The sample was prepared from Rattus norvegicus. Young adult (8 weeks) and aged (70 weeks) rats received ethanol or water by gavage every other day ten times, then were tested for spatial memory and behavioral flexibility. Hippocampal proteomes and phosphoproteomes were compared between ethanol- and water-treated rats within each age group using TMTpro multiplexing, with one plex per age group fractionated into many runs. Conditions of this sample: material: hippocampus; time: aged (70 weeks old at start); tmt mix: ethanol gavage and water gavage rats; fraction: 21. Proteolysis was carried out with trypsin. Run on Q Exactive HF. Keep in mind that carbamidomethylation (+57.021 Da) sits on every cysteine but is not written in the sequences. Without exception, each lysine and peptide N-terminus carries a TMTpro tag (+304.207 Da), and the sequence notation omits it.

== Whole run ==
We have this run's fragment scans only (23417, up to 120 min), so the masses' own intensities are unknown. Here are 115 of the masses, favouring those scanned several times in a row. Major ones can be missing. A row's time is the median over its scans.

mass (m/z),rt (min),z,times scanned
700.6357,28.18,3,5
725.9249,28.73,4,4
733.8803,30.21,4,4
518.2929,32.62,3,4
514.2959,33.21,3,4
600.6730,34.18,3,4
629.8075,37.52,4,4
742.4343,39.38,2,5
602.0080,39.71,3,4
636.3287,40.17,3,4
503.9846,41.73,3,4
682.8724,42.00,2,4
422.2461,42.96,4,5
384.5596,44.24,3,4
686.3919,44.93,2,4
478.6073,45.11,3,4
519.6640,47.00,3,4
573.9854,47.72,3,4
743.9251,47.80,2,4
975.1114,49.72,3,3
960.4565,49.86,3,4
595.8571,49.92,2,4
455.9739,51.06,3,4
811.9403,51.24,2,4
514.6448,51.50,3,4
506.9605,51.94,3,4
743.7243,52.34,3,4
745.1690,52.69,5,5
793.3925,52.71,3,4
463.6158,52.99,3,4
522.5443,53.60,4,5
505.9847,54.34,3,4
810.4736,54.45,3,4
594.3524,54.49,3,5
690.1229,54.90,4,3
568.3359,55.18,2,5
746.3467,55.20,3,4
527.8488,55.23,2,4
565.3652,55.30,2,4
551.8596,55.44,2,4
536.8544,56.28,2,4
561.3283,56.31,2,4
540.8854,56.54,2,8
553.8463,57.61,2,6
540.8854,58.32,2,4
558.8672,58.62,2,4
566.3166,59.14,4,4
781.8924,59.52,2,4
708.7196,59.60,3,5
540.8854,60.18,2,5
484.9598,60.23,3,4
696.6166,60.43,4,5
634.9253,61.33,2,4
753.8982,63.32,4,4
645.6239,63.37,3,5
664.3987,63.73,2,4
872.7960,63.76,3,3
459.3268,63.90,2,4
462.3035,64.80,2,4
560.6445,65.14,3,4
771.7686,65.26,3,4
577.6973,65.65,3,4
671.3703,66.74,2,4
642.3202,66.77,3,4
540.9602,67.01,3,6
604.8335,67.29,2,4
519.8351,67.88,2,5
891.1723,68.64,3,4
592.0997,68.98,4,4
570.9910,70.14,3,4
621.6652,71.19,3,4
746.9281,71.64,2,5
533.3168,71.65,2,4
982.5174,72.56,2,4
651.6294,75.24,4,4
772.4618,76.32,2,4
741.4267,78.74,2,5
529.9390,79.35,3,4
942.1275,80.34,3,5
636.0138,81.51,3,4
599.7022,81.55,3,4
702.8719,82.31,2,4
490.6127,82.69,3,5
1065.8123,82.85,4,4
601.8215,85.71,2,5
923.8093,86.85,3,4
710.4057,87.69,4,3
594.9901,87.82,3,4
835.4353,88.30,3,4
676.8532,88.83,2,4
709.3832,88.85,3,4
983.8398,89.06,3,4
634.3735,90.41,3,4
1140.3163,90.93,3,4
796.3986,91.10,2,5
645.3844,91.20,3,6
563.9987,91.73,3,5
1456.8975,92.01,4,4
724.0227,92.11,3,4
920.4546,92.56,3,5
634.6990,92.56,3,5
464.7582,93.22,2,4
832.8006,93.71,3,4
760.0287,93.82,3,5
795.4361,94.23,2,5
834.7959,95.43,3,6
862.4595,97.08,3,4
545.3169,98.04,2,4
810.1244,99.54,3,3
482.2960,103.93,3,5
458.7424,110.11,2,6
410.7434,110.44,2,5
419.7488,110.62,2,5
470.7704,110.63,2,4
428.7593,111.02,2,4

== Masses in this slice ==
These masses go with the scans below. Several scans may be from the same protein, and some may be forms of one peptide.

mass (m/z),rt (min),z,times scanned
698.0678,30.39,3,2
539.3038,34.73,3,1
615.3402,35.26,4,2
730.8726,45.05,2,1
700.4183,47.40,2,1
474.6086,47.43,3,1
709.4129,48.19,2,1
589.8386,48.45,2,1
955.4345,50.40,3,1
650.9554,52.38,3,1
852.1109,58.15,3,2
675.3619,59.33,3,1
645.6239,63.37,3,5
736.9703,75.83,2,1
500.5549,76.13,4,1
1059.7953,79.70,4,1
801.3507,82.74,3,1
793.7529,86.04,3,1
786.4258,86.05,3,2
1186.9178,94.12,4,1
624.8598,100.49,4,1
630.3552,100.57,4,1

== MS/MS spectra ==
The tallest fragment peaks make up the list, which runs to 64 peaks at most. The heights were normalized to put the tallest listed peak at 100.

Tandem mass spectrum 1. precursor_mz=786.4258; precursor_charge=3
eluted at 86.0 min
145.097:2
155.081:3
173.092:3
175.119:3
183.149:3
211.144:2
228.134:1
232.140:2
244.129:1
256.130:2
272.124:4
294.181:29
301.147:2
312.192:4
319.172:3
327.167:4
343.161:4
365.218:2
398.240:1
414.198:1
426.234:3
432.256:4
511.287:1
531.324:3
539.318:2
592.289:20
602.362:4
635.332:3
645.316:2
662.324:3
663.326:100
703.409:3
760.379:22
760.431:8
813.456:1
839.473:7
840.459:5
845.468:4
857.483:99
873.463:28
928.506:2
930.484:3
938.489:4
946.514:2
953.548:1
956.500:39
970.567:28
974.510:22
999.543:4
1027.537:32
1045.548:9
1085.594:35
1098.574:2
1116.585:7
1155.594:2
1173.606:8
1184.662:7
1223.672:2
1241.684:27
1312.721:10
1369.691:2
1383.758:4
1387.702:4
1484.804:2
Peptide call: DGDAPLTAAGVDLPGTAVLSGR
Conf.: 99%
From: Solute carrier family 12 member 2 (Slc12a2, E9PTX9)
Matched peaks:
y(1): 175.119
y(2): 232.140
y(3): 319.172
y(4): 432.256
y(5): 531.324
y(6): 602.362
y(7): 703.409
y(8): 760.431
y(9): 857.483
y(10): 970.567
y(11): 1085.594
y(12): 1184.662
y(13): 1241.684
y(14): 1312.721
y(15): 1383.758
y(16): 1484.804
b(3): 592.289
b(4): 663.326
b(5): 760.379
b(6): 873.463
b(7): 974.510
b(8): 1045.548
b(9): 1116.585
b(10): 1173.606
b(12): 1387.702
y(9)-H2O: 839.473
y(9)-NH3: 840.459
y(10)-NH3: 953.548
y(13)-H2O: 1223.672
b(4)-H2O: 645.316
b(7)-H2O: 956.500
b(8)-H2O: 1027.537
b(9)-H2O: 1098.574
b(10)-H2O: 1155.594
b(12)-H2O: 1369.691
a(4): 635.332
a(6): 845.468
a(7): 946.514
internal TA-CO: 145.097
internal PG: 155.081
internal TA: 173.092
internal PL-CO: 183.149
internal PL: 211.144
internal AGV: 228.134
internal TAA: 244.129
internal PGT: 256.130
internal GVD: 272.124
internal PLT-H2O: 294.181
internal PLT: 312.192
internal PGTA: 327.167
internal AGVD: 343.161
internal PGTAV: 426.234
internal PLTAAG: 511.287
internal PGTAVL: 539.318

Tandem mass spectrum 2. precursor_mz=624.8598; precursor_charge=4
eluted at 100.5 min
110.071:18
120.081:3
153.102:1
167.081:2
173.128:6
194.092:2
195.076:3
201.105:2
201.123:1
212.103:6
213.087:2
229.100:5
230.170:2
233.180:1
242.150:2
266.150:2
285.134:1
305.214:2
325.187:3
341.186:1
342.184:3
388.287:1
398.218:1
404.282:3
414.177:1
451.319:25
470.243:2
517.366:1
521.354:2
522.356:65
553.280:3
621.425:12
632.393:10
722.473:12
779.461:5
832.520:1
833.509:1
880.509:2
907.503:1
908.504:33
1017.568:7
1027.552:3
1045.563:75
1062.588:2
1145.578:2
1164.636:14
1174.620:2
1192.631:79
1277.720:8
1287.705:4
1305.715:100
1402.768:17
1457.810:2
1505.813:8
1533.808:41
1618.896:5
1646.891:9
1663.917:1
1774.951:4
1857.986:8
Peptide call: VLDFEHFLPMLQTVAK
Conf.: 99%
From: Myosin light polypeptide 6 (Myl6, Q64119)
Matched peaks:
y(1): 451.319
y(2): 522.356
y(3): 621.425
y(4): 722.473
b(1): 404.282
b(2): 517.366
b(3): 632.393
b(4): 779.461
b(5): 908.504
b(6): 1045.563
b(7): 1192.631
b(8): 1305.715
b(9): 1402.768
b(10): 1533.808
b(11): 1646.891
b(12): 1774.951
y(5)-H2O: 832.520
y(5)-NH3: 833.509
b(6)-H2O: 1027.552
b(7)-H2O: 1174.620
b(8)-H2O: 1287.705
b(13)-H2O: 1857.986
a(5): 880.509
a(6): 1017.568
a(7): 1164.636
a(8): 1277.720
a(10): 1505.813
a(11): 1618.896
internal TV-CO: 173.128
internal PM-CO: 201.105
internal TV: 201.123
internal PM: 229.100
internal LQ: 242.150
internal HF: 285.134
internal LPM: 342.184
internal HFL: 398.218
internal FEH: 414.177
internal PMLQ: 470.243
Imm-H: 110.071
Imm-F: 120.081
whole tag: 305.214

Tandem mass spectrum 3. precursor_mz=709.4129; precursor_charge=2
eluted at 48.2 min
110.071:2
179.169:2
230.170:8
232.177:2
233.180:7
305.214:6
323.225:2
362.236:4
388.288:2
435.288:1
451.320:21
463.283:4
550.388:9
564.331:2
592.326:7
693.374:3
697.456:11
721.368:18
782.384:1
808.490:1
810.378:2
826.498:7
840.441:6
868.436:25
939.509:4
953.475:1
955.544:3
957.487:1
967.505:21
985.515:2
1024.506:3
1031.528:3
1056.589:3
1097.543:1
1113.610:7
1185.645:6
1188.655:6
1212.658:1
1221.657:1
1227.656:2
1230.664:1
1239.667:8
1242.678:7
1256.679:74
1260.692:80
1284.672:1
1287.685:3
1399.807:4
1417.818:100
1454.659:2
Peptide call: GTEEFVK
Conf.: 99%
From: Sodium channel regulatory subunit beta-1 (Scn1b, Q00954)
Matched peaks:
y(1): 451.320
y(2): 550.388
y(3): 697.456
y(4): 826.498
y(5): 955.544
y(6): 1056.589
b(1): 362.236
b(2): 463.283
b(3): 592.326
b(4): 721.368
b(5): 868.436
b(6): 967.505
y(4)-H2O: 808.490
a(2): 435.288
a(3): 564.331
a(4): 693.374
a(5): 840.441
a(6): 939.509
p: 1417.818
whole tag: 305.214

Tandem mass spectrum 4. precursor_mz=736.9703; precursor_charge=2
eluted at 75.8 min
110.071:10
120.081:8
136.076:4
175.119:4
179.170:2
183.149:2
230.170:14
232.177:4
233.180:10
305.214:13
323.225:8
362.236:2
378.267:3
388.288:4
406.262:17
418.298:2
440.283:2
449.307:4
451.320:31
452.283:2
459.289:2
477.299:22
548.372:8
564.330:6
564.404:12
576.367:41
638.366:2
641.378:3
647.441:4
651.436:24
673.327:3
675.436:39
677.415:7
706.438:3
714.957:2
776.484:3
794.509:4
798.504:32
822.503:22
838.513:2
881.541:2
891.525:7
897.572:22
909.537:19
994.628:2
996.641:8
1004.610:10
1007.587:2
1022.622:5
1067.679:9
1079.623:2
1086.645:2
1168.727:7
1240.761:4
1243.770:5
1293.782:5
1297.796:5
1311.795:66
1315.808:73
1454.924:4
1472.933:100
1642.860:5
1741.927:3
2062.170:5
Peptide call: TAVVFSLK
Conf.: 99%
From: Tryptophan 5-hydroxylase 2 (Tph2, Q8CGU9)
Matched peaks:
y(1): 451.320
y(2): 564.404
y(3): 651.436
y(4): 798.504
y(5): 897.572
y(6): 996.641
y(7): 1067.679
b(1): 406.262
b(2): 477.299
b(3): 576.367
b(4): 675.436
b(5): 822.503
b(6): 909.537
b(7): 1022.622
y(5)-H2O^2+: 440.283
b(2)-H2O: 459.289
b(6)-H2O: 891.525
b(7)-H2O: 1004.610
a(1): 378.267
a(2): 449.307
a(3): 548.372
a(4): 647.441
a(5): 794.509
a(6): 881.541
a(7): 994.628
p: 1472.933
Imm-F: 120.081
whole tag: 305.214

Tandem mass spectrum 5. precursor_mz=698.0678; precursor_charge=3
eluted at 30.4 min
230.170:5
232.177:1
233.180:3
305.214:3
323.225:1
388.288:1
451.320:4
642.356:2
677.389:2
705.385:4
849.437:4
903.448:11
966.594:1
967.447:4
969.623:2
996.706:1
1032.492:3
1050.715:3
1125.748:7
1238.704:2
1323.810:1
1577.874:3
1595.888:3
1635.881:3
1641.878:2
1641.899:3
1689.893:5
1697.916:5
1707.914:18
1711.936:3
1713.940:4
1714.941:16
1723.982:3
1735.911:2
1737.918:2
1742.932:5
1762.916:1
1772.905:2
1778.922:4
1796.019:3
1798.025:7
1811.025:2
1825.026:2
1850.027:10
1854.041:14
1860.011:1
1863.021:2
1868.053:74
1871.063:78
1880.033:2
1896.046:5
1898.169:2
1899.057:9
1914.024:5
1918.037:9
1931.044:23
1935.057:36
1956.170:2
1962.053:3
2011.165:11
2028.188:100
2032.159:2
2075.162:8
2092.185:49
Peptide call: ERDM[Oxidation]DELKK
Conf.: 90%
From: Sodium/potassium-transporting ATPase subunit alpha-1 (Atp1a1, P06685)
Matched peaks:
y(1): 451.320
y(3): 996.706
y(4): 1125.748
b(3): 705.385
b(5): 967.447
b(8): 1641.878
y(6)-CH4SO: 1323.810
y(8)-NH3: 1641.899
b(5)-CH4SO: 903.448
b(6)-CH4SO: 1032.492
b(8)-CH4SO: 1577.874
a(3): 677.389
p: 2092.185
whole tag: 305.214

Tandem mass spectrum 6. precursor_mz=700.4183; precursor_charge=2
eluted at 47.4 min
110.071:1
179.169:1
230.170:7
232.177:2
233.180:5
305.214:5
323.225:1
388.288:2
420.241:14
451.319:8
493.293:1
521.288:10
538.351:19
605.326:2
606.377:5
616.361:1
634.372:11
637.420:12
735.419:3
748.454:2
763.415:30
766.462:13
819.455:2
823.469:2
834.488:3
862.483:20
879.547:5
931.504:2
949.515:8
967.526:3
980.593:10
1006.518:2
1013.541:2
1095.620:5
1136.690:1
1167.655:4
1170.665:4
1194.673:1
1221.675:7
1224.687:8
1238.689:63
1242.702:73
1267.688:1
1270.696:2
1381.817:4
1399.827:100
Peptide call: DTIEVSK
Conf.: 99%
From: Prolow-density lipoprotein receptor-related protein 1 (Lrp1, G3V928)
Matched peaks:
y(1): 451.319
y(2): 538.351
y(3): 637.420
y(4): 766.462
y(5): 879.547
y(6): 980.593
b(1): 420.241
b(2): 521.288
b(3): 634.372
b(4): 763.415
b(5): 862.483
b(6): 949.515
y(4)-H2O: 748.454
b(3)-H2O: 616.361
b(6)-H2O: 931.504
a(2): 493.293
a(3): 606.377
a(4): 735.419
a(5): 834.488
p: 1399.827
whole tag: 305.214

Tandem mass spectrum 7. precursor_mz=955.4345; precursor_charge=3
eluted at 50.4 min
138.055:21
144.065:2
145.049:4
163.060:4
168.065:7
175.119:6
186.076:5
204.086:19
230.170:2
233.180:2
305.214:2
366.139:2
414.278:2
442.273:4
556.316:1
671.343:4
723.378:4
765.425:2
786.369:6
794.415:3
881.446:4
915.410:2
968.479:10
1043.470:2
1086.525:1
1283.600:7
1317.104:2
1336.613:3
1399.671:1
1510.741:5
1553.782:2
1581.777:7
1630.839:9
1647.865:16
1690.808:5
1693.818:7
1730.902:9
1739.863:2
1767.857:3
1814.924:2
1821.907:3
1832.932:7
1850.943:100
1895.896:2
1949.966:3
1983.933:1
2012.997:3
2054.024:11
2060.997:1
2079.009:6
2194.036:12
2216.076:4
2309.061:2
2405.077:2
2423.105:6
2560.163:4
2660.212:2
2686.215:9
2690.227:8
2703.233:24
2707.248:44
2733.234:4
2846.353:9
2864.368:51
Peptide call: FN[Glycan:HexNAc2Hex5]STEYQVVTR
Conf.: 90%
From: Prolow-density lipoprotein receptor-related protein 1 (Lrp1, G3V928)
Matched peaks:
y(1): 175.119
y(6): 765.425
oxonium HexNAc fragment: 138.055
oxonium HexNAc fragment: 144.065
oxonium HexNAc-2H2O: 168.065
oxonium HexNAc-H2O: 186.076
oxonium HexNAc: 204.086
oxonium HexHexNAc: 366.139
Y0: 1647.865
Y1: 1850.943
Y2: 2054.024
Y3: 2216.076
whole tag: 305.214

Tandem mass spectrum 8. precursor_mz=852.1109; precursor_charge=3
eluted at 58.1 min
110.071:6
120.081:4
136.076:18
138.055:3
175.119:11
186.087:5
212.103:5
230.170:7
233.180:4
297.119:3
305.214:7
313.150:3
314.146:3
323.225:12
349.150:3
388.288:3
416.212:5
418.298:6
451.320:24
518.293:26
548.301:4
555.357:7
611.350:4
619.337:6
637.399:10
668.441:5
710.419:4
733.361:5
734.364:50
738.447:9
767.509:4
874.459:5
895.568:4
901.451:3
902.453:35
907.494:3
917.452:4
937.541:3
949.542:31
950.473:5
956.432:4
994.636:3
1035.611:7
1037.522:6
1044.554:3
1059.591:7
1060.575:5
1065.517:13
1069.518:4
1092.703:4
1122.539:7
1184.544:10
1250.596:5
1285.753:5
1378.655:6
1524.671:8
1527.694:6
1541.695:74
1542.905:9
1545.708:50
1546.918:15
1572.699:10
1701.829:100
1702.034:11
Peptide call: NEADPAYGQQVQPNTWK
Conf.: 99%
From: Lipoma-preferred partner homolog (Lpp, Q5XI07)
Matched peaks:
y(1): 451.320
y(2): 637.399
y(3): 738.447
y(5): 949.542
b(2): 548.301
b(3): 619.337
b(4): 734.364
b(6): 902.453
b(7): 1065.517
b(8): 1122.539
b(9): 1250.596
b(10): 1378.655
y(6)-H2O: 1059.591
y(6)-NH3: 1060.575
a(6): 874.459
a(7): 1037.522
internal PNT: 313.150
internal GQQ: 314.146
internal YGQ: 349.150
Imm-Y: 136.076
whole tag: 305.214

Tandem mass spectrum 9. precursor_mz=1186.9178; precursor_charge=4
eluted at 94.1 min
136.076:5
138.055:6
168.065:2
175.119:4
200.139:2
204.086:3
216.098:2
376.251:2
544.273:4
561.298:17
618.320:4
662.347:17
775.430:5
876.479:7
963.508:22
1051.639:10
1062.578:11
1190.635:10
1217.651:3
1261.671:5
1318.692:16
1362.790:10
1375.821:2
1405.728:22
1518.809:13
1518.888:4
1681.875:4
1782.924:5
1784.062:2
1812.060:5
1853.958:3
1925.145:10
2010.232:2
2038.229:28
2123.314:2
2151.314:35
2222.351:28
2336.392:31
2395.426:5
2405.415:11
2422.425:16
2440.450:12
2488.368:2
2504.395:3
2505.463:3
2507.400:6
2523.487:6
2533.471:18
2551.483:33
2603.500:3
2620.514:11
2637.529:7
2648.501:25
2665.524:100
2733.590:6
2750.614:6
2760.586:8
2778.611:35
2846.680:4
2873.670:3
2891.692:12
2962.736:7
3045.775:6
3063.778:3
Peptide call: AKNEPVDRPPVLLIANSQNILATYLSGAQVSTITPTSTR
Conf.: 99%
From: Prolow-density lipoprotein receptor-related protein 1 (Lrp1, G3V928)
Matched peaks:
y(1): 175.119
y(5): 561.298
y(6): 662.347
y(7): 775.430
y(8): 876.479
y(9): 963.508
y(10): 1062.578
y(11): 1190.635
y(12): 1261.671
y(13): 1318.692
y(14): 1405.728
y(15): 1518.809
y(16): 1681.875
y(17): 1782.924
y(18): 1853.958
b(1): 376.251
b(4): 1051.639
b(7): 1362.790
b(8): 1518.888
b(11): 1812.060
b(12): 1925.145
b(13): 2038.229
b(14): 2151.314
b(15): 2222.351
b(16): 2336.392
b(18): 2551.483
b(19): 2665.524
b(20): 2778.611
b(21): 2891.692
b(22): 2962.736
b(23): 3063.778
y(5)-NH3: 544.273
b(17)-H2O: 2405.415
b(18)-H2O: 2533.471
b(19)-NH3: 2648.501
b(20)-H2O: 2760.586
b(21)-H2O: 2873.670
b(23)-H2O: 3045.775
a(11): 1784.062
a(13): 2010.232
a(14): 2123.314
a(18): 2523.487
a(19): 2637.529
a(20): 2750.614
internal SQ: 216.098
Imm-Y: 136.076

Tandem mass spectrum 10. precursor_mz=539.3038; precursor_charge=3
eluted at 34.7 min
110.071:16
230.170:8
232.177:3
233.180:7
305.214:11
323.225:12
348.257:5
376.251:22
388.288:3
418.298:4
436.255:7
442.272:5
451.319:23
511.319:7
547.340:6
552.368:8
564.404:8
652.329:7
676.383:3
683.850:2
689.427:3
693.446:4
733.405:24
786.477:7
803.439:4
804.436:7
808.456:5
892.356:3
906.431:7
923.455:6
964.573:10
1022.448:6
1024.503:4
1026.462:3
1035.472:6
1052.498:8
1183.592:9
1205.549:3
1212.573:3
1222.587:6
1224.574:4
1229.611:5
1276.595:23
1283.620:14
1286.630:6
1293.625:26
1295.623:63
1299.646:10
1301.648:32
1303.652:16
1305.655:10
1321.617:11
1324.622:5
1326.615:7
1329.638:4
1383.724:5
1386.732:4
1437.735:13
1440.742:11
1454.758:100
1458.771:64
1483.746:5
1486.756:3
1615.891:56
Peptide call: MTDRDEIK
Conf.: 90%
From: Interactor protein for cytohesin exchange factors 1 (Ipcef1, Q80VL0)
Matched peaks:
y(1): 451.319
y(2): 564.404
y(3): 693.446
y(5): 964.573
b(1): 436.255
b(3): 652.329
b(5): 923.455
b(6): 1052.498
b(5)-NH3: 906.431
b(6)-NH3: 1035.472
a(6): 1024.503
p^2+: 808.456
p: 1615.891
whole tag: 305.214
Likely co-fragmented peptide: LEEGPPHTK/3 at m/z 539.31, with b(2) 547.340, y(2) 552.368, b(3) 676.383, y(3) 689.427, b(4) 733.405, y(4) 786.477

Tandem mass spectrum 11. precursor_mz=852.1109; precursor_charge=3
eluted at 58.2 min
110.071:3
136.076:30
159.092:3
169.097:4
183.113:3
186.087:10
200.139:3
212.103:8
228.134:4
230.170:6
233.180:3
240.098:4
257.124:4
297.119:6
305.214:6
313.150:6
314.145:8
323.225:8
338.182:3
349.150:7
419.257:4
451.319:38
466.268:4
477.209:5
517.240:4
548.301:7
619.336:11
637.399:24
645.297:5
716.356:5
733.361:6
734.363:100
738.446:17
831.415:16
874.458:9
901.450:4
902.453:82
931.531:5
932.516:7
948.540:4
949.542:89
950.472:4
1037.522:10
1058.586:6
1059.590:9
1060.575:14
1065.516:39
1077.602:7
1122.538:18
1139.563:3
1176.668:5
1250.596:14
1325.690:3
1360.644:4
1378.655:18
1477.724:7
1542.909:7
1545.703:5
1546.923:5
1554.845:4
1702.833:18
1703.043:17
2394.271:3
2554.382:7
Same precursor as scan 8 and at about the same time. Recurring here: that scan's b(7), b(8), b(9), b(10), y(1), y(2), y(3) and y(5).
Peptide call: NEADPAYGQQVQPNTWK
Conf.: 99%
From: Lipoma-preferred partner homolog (Lpp, Q5XI07)
Matched peaks:
y(1): 451.319
y(2): 637.399
y(3): 738.446
y(5): 949.542
y(6): 1077.602
y(7): 1176.668
b(1): 419.257
b(2): 548.301
b(3): 619.336
b(4): 734.363
b(5): 831.415
b(6): 902.453
b(7): 1065.516
b(8): 1122.538
b(9): 1250.596
b(10): 1378.655
b(11): 1477.724
b(13): 1702.833
y(5)-H2O: 931.531
y(5)-NH3: 932.516
y(5)-H2O^2+: 466.268
y(6)-H2O: 1059.590
y(6)-NH3: 1060.575
b(4)-H2O: 716.356
b(10)-H2O: 1360.644
a(6): 874.458
a(7): 1037.522
internal PA: 169.097
internal GQ: 186.087
internal QV-CO: 200.139
internal PN: 212.103
internal QV: 228.134
internal QQ: 257.124
internal PNT: 313.150
internal GQQ: 314.145
internal YGQ: 349.150
internal YGQQ: 477.209
internal PAYGQ: 517.240
internal PAYGQQ: 645.297
Imm-Y: 136.076
Imm-W: 159.092
whole tag: 305.214

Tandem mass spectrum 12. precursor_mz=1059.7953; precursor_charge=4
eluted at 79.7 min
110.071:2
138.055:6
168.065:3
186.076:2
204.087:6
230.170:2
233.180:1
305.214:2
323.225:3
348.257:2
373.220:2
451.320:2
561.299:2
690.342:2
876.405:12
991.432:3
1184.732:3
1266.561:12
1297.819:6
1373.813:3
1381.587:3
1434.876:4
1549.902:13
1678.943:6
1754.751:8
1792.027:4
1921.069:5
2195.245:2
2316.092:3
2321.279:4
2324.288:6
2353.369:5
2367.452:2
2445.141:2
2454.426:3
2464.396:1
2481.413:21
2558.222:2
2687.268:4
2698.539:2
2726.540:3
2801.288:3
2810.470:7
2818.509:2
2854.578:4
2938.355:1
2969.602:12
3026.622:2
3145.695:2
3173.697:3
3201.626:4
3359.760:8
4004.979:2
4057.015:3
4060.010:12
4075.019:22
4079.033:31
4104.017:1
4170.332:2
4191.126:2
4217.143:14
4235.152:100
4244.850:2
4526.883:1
Peptide call: LLRPSLAELHDELEKEPFEDGFAN[Deamidated]GEESTPTR
Conf.: 99%
From: Solute carrier family 12 member 2 (Slc12a2, E9PTX9)
Matched peaks:
y(3): 373.220
y(5): 561.299
y(6): 690.342
y(8): 876.405
y(9): 991.432
y(12): 1266.561
y(13): 1381.587
y(16): 1754.751
y(18): 2316.092
y(19): 2445.141
y(20): 2558.222
y(21): 2687.268
b(8): 1184.732
b(9): 1297.819
b(10): 1434.876
b(11): 1549.902
b(12): 1678.943
b(13): 1792.027
b(14): 1921.069
b(15): 2353.369
b(18): 2726.540
b(16)-H2O: 2464.396
a(18): 2698.539
Imm-H: 110.071
whole tag: 305.214

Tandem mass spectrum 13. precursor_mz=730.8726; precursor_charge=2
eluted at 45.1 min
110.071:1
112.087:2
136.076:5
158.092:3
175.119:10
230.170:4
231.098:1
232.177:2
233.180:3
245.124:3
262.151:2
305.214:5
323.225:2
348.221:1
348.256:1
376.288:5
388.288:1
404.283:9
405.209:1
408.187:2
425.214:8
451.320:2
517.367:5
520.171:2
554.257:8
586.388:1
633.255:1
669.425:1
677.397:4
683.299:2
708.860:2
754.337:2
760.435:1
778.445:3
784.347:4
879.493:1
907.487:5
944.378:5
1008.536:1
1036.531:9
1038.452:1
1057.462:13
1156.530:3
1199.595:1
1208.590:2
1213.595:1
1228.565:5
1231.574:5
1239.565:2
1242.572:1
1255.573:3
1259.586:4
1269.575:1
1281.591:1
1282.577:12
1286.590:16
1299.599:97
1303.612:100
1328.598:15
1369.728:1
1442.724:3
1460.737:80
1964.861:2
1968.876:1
Peptide call: VLCTEEYSR
Conf.: 99%
From: Netrin G2 (Ntng2, A0A8I5ZVI0)
Matched peaks:
y(1): 175.119
y(2): 262.151
y(3): 425.214
y(4): 554.257
y(5): 683.299
y(6): 784.347
y(7): 944.378
y(8): 1057.462
b(1): 404.283
b(2): 517.367
b(3): 677.397
b(4): 778.445
b(5): 907.487
b(6): 1036.531
b(7): 1199.595
y(1)-NH3: 158.092
y(2)-NH3: 245.124
y(3)-NH3: 408.187
b(4)-H2O: 760.435
a(1): 376.288
a(5): 879.493
a(6): 1008.536
p: 1460.737
internal CTEE: 520.171
Imm-R-NH3: 112.087
Imm-Y: 136.076
whole tag: 305.214

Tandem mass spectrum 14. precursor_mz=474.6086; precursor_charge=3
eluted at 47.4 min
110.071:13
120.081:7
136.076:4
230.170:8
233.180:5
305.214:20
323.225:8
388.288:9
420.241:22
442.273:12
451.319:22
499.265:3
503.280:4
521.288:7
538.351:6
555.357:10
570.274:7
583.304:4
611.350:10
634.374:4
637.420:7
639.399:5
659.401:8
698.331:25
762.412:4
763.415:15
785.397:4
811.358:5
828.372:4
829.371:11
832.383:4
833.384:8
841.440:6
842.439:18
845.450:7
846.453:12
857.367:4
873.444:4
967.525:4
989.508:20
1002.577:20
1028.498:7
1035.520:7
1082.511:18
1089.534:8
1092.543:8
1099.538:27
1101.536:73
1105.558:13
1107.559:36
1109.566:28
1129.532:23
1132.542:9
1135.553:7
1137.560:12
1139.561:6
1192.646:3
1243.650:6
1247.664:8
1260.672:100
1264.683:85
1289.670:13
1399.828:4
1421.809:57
Peptide call: DTIEVSK plus a sodium ion in place of a proton (+21.982 Da), site not determined
Conf.: 40%
Other contenders: anything else, 60%
From: Prolow-density lipoprotein receptor-related protein 1 (Lrp1, G3V928), if the peptide is right
Matched peaks:
y(1): 451.319
y(2): 538.351
y(3): 637.420
y(6): 1002.577
b(1): 420.241
b(2): 521.288
b(3): 634.374
b(4): 785.397
b(2)-H2O: 503.280
p: 1421.809
whole tag: 305.214

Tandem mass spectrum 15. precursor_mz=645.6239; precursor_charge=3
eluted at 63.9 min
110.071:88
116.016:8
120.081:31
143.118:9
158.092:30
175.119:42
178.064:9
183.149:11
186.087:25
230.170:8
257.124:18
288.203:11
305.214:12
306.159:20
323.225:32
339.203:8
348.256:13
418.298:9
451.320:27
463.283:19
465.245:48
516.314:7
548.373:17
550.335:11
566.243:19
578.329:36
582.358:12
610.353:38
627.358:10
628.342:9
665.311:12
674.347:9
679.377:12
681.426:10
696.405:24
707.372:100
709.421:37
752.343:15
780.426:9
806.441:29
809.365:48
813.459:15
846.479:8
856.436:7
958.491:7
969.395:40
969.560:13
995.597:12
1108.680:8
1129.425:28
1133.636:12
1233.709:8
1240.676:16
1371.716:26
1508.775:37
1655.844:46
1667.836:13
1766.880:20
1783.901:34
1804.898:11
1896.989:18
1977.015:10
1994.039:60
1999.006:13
Peptide call: CIEVCCGSVMEMR
Conf.: 99%
From: Sodium/potassium-transporting ATPase subunit alpha-1 (Atp1a1, P06685)
Matched peaks:
y(1): 175.119
y(2): 306.159
y(4): 566.243
y(5): 665.311
y(6): 752.343
y(7): 809.365
y(8): 969.395
y(9): 1129.425
b(1): 465.245
b(2): 578.329
b(3): 707.372
b(4): 806.441
y(1)-NH3: 158.092
a(2): 550.335
a(3): 679.377
whole tag: 305.214

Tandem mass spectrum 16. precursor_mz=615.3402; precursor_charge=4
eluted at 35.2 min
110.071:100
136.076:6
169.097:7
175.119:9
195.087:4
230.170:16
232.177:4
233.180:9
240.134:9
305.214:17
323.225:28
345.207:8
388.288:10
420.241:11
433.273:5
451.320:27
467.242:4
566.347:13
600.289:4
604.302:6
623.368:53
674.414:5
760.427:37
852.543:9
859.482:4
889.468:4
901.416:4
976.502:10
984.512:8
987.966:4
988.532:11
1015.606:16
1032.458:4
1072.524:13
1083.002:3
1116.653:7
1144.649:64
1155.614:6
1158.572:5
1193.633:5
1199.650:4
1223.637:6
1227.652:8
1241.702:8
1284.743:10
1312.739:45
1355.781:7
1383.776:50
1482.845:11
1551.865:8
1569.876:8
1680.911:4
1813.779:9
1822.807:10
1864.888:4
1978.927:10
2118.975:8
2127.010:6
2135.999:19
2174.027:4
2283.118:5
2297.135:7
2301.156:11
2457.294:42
Peptide call: DKYEPAAVSEHGDK
Conf.: 99%
From: Sodium/potassium-transporting ATPase subunit alpha-1 (Atp1a1, P06685)
Matched peaks:
y(1): 451.320
y(2): 566.347
y(3): 623.368
y(4): 760.427
y(5): 889.468
y(6): 976.502
b(1): 420.241
b(2): 852.543
b(3): 1015.606
b(4): 1144.649
b(5): 1241.702
b(6): 1312.739
b(7): 1383.776
b(8): 1482.845
b(9): 1569.876
b(9)-H2O: 1551.865
b(10)-H2O: 1680.911
a(4): 1116.653
a(6): 1284.743
a(7): 1355.781
internal PA: 169.097
internal HG: 195.087
internal PAA: 240.134
Imm-H: 110.071
Imm-Y: 136.076
whole tag: 305.214

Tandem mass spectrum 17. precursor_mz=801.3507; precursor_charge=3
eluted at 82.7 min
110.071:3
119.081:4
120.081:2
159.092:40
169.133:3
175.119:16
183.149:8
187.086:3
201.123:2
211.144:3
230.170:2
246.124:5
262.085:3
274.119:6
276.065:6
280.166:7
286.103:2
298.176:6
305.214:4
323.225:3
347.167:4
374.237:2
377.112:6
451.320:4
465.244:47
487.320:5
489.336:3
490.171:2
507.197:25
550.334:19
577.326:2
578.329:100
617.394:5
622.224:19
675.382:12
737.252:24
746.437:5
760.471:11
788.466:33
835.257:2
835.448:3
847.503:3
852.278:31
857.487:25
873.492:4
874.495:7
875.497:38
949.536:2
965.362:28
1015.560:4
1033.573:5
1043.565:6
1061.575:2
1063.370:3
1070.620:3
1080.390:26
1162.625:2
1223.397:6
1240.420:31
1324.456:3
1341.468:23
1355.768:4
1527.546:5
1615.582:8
Peptide call: CIPISWTCDLDDDCGDR
Conf.: 99%
From: Prolow-density lipoprotein receptor-related protein 1 (Lrp1, G3V928)
Matched peaks:
y(1): 175.119
y(3): 347.167
y(4): 507.197
y(5): 622.224
y(6): 737.252
y(7): 852.278
y(8): 965.362
y(9): 1080.390
y(10): 1240.420
y(11): 1341.468
y(12): 1527.546
b(1): 465.244
b(2): 578.329
b(3): 675.382
b(4): 788.466
b(5): 875.497
b(6): 1061.575
b(7): 1162.625
y(4)-NH3: 490.171
y(7)-NH3: 835.257
y(9)-NH3: 1063.370
y(10)-NH3: 1223.397
b(5)-H2O: 857.487
b(6)-H2O: 1043.565
a(2): 550.334
a(4): 760.471
a(5): 847.503
internal IP-CO: 183.149
internal IS: 201.123
internal IP: 211.144
internal SW-CO: 246.124
internal TC: 262.085
internal SW: 274.119
internal CD: 276.065
internal PIS-H2O: 280.166
internal PIS: 298.176
internal TCD: 377.112
Imm-W: 159.092
whole tag: 305.214

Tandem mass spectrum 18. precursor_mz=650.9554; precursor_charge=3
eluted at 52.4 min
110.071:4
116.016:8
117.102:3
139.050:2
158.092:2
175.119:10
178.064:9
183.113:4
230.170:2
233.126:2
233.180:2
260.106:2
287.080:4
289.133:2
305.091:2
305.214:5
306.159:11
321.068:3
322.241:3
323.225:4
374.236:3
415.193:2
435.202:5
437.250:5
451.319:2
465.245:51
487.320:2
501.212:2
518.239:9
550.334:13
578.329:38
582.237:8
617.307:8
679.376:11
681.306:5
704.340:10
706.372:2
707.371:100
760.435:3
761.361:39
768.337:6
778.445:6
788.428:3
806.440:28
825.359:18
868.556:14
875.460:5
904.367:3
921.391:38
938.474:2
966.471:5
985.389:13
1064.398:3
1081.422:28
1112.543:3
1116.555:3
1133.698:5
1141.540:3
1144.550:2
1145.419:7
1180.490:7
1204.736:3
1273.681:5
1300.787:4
Against scan 15, this peptide measures about 15.99 Da heavier. Recurring here: scan 15's b(1), b(2), b(3), b(4), y(1) and y(2). Shifted by that mass: scan 15's y(4) to 582.237, y(5) to 681.306, y(6) to 768.337, y(7) to 825.359, y(8) to 985.389.
Peptide call: CIEVCCGSVM[Oxidation]EMR
Conf.: 99%
From: Sodium/potassium-transporting ATPase subunit alpha-1 (Atp1a1, P06685)
Matched peaks:
y(1): 175.119
y(2): 306.159
y(3): 435.202
y(4): 582.237
y(5): 681.306
y(6): 768.337
y(7): 825.359
y(8): 985.389
y(9): 1145.419
b(1): 465.245
b(2): 578.329
b(3): 707.371
b(4): 806.440
b(5): 966.471
y(1)-NH3: 158.092
y(2)-NH3: 289.133
y(4)-CH4SO: 518.239
y(5)-CH4SO: 617.307
y(6)-CH4SO: 704.340
y(7)-CH4SO: 761.361
y(8)-CH4SO: 921.391
y(9)-CH4SO: 1081.422
y(10)-CH4SO: 1180.490
b(4)-H2O: 788.428
a(1): 437.250
a(2): 550.334
a(3): 679.376
a(4): 778.445
a(5): 938.474
internal VC: 260.106
internal CGS-H2O: 287.080
internal CGS: 305.091
internal CC: 321.068
whole tag: 305.214

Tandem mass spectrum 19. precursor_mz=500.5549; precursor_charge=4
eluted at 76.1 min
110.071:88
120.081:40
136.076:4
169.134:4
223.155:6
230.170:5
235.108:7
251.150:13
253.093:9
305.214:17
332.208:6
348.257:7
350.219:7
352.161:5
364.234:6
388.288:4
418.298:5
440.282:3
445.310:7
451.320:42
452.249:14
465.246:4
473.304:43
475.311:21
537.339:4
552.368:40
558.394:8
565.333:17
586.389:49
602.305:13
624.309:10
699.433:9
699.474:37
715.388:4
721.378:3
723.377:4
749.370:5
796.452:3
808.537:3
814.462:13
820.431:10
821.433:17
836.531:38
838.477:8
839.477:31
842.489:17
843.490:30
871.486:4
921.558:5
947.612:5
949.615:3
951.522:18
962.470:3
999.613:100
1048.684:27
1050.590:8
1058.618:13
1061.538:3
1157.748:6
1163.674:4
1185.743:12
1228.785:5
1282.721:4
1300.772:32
Peptide call: PALLHLVHDFTK
Conf.: 99%
From: Solute carrier family 12 member 2 (Slc12a2, E9PTX9)
Matched peaks:
y(1): 451.320
y(2): 552.368
y(3): 699.433
y(3)^2+: 350.219
y(4): 814.462
y(5): 951.522
y(6): 1050.590
y(7): 1163.674
b(2): 473.304
b(3): 586.389
b(4): 699.474
b(5): 836.531
b(6): 949.615
b(6)^2+: 475.311
b(7): 1048.684
b(8): 1185.743
b(9): 1300.772
y(4)-H2O: 796.452
y(8)-H2O: 1282.721
a(2): 445.310
a(3): 558.394
a(5): 808.537
a(8): 1157.748
internal LH-CO: 223.155
internal LH: 251.150
internal HD: 253.093
internal VHD: 352.161
internal LLH: 364.234
internal LVHD: 465.246
Imm-H: 110.071
Imm-F: 120.081
whole tag: 305.214

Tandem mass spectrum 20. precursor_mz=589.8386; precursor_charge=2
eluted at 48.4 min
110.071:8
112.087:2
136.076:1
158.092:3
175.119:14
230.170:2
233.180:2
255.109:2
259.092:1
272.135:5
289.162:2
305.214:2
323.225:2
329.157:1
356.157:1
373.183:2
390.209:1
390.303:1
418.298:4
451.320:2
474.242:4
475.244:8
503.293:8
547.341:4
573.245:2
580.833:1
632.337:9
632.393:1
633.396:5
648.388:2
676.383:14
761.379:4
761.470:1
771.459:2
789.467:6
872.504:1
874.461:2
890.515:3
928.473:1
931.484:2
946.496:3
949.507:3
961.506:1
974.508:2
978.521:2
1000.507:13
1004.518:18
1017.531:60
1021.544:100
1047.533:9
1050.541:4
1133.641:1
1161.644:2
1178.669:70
Peptide call: LEELTNR
Conf.: 90%
Other contenders: LEEITNR, 10%
The I/L forms fit the peaks equally well.
From: Coiled-coil domain containing 6 (Ccdc6, D4AEK9)
Matched peaks, taking the likeliest candidate:
y(1): 175.119
y(2): 289.162
y(3): 390.209
y(4): 503.293
y(5): 632.337
y(6): 761.379
b(1): 418.298
b(2): 547.341
b(3): 676.383
b(4): 789.467
b(5): 890.515
y(1)-NH3: 158.092
y(2)-NH3: 272.135
y(3)-NH3: 373.183
b(4)-H2O: 771.459
b(5)-H2O: 872.504
a(1): 390.303
a(3): 648.388
a(4): 761.470
p-H2O^2+: 580.833
p: 1178.669
Imm-R-NH3: 112.087
whole tag: 305.214

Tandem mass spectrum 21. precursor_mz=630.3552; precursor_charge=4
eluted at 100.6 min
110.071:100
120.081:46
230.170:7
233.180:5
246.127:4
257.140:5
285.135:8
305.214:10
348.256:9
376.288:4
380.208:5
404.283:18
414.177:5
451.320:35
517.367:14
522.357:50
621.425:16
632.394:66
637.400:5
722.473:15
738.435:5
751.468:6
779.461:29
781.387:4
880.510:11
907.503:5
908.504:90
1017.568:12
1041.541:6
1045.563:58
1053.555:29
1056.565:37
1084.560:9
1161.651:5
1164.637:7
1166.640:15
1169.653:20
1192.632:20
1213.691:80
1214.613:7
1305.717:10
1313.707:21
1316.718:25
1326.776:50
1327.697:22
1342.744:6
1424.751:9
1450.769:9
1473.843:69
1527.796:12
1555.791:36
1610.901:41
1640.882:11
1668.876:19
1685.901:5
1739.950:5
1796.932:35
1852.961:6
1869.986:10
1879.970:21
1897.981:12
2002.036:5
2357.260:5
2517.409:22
Peptide call: no reliable match

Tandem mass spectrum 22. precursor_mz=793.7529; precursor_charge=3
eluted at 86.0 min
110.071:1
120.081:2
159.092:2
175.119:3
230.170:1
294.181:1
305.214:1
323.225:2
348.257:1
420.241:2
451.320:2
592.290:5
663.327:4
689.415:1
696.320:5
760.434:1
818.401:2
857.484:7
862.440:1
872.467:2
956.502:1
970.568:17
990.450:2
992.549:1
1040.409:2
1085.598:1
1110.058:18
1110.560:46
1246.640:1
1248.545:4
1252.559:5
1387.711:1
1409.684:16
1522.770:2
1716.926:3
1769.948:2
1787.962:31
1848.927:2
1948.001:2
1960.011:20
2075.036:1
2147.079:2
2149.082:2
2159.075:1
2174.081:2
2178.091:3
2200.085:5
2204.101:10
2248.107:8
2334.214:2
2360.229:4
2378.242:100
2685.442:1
Peptide call: DGDAPLTAAGVDLPGTAVLSGR with a sodium ion in place of a proton (+21.982 Da); the site is not settled
Conf.: 40%
Other contenders: anything else, 60%
From: Solute carrier family 12 member 2 (Slc12a2, E9PTX9), if the peptide is right
Matched peaks:
y(1): 175.119
y(8): 760.434
y(9): 857.484
y(10): 970.568
y(18): 1716.926
y(19): 1787.962
y(21): 1960.011
b(1): 420.241
b(3): 592.290
b(4): 663.327
b(12): 1409.684
b(13): 1522.770
b(17): 1848.927
b(18): 1948.001
y(13)-NH3: 1246.640
y(19)-H2O: 1769.948
b(7)-H2O: 956.502
whole tag: 305.214

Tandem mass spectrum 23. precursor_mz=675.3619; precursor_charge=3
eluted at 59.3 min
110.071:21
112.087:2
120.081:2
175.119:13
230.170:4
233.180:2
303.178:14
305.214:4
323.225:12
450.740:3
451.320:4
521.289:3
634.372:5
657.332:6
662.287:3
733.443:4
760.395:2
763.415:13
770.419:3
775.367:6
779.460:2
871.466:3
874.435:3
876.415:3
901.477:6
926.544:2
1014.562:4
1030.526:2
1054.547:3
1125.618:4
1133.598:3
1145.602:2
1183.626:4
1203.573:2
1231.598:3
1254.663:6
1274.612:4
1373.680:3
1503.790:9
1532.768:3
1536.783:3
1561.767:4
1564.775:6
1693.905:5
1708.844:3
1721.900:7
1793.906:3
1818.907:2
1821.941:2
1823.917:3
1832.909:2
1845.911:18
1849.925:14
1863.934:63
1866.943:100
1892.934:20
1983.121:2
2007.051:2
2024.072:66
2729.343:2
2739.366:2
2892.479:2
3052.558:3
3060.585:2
Peptide call: unassigned

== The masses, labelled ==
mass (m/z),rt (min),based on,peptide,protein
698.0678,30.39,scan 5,ERDM[Oxidation]DELKK,Atp1a1
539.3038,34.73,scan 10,MTDRDEIK,Ipcef1
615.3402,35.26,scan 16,DKYEPAAVSEHGDK,Atp1a1
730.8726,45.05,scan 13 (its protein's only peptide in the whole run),VLCTEEYSR,Ntng2 (rests on one peptide)
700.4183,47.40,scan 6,DTIEVSK,Lrp1
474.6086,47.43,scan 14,"DTIEVSK, carrying a sodium ion in place of a proton (+21.982 Da) at an undetermined site (only a guess)","Lrp1, if the peptide is right"
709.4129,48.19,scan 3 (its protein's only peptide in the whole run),GTEEFVK,Scn1b (rests on one peptide)
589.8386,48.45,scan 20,LEELTNR,Ccdc6
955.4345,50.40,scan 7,FN[Glycan:HexNAc2Hex5]STEYQVVTR,Lrp1
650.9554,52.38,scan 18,CIEVCCGSVM[Oxidation]EMR,Atp1a1
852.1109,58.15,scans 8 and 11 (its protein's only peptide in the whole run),NEADPAYGQQVQPNTWK,Lpp (rests on one peptide)
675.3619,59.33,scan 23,unknown,-
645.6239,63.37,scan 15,CIEVCCGSVMEMR,Atp1a1
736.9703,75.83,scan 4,TAVVFSLK,Tph2
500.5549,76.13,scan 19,PALLHLVHDFTK,Slc12a2
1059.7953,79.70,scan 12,LLRPSLAELHDELEKEPFEDGFAN[Deamidated]GEESTPTR,Slc12a2
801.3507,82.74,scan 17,CIPISWTCDLDDDCGDR,Lrp1
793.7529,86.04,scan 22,"DGDAPLTAAGVDLPGTAVLSGR and a sodium ion in place of a proton (+21.982 Da), position not fixed by the fragments (only a guess)","Slc12a2, if the peptide is right"
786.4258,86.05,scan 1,DGDAPLTAAGVDLPGTAVLSGR,Slc12a2
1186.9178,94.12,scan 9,AKNEPVDRPPVLLIANSQNILATYLSGAQVSTITPTSTR,Lrp1
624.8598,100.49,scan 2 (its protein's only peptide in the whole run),VLDFEHFLPMLQTVAK,Myl6 (rests on one peptide)
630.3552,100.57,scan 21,unknown,-

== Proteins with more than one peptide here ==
- Scans 1, 12 and 19: 3 peptides of Solute carrier family 12 member 2 (Slc12a2, E9PTX9). These scans cover residues 18-39, 229-260 and 793-804 of its 1203 residues. Scan 22 may belong here too.
- Scans 5, 15, 16 and 18: 3 peptides of Sodium/potassium-transporting ATPase subunit alpha-1 (Atp1a1, P06685). These scans cover residues 8-21, 29-37 and 459-471 of its 1023 residues.
- Scans 6, 7, 9 and 17: 4 peptides of Prolow-density lipoprotein receptor-related protein 1 (Lrp1, G3V928). These scans cover residues 191-229, 446-456, 949-965 and 3125-3131 of its 4545 residues. Scan 14 may belong here too.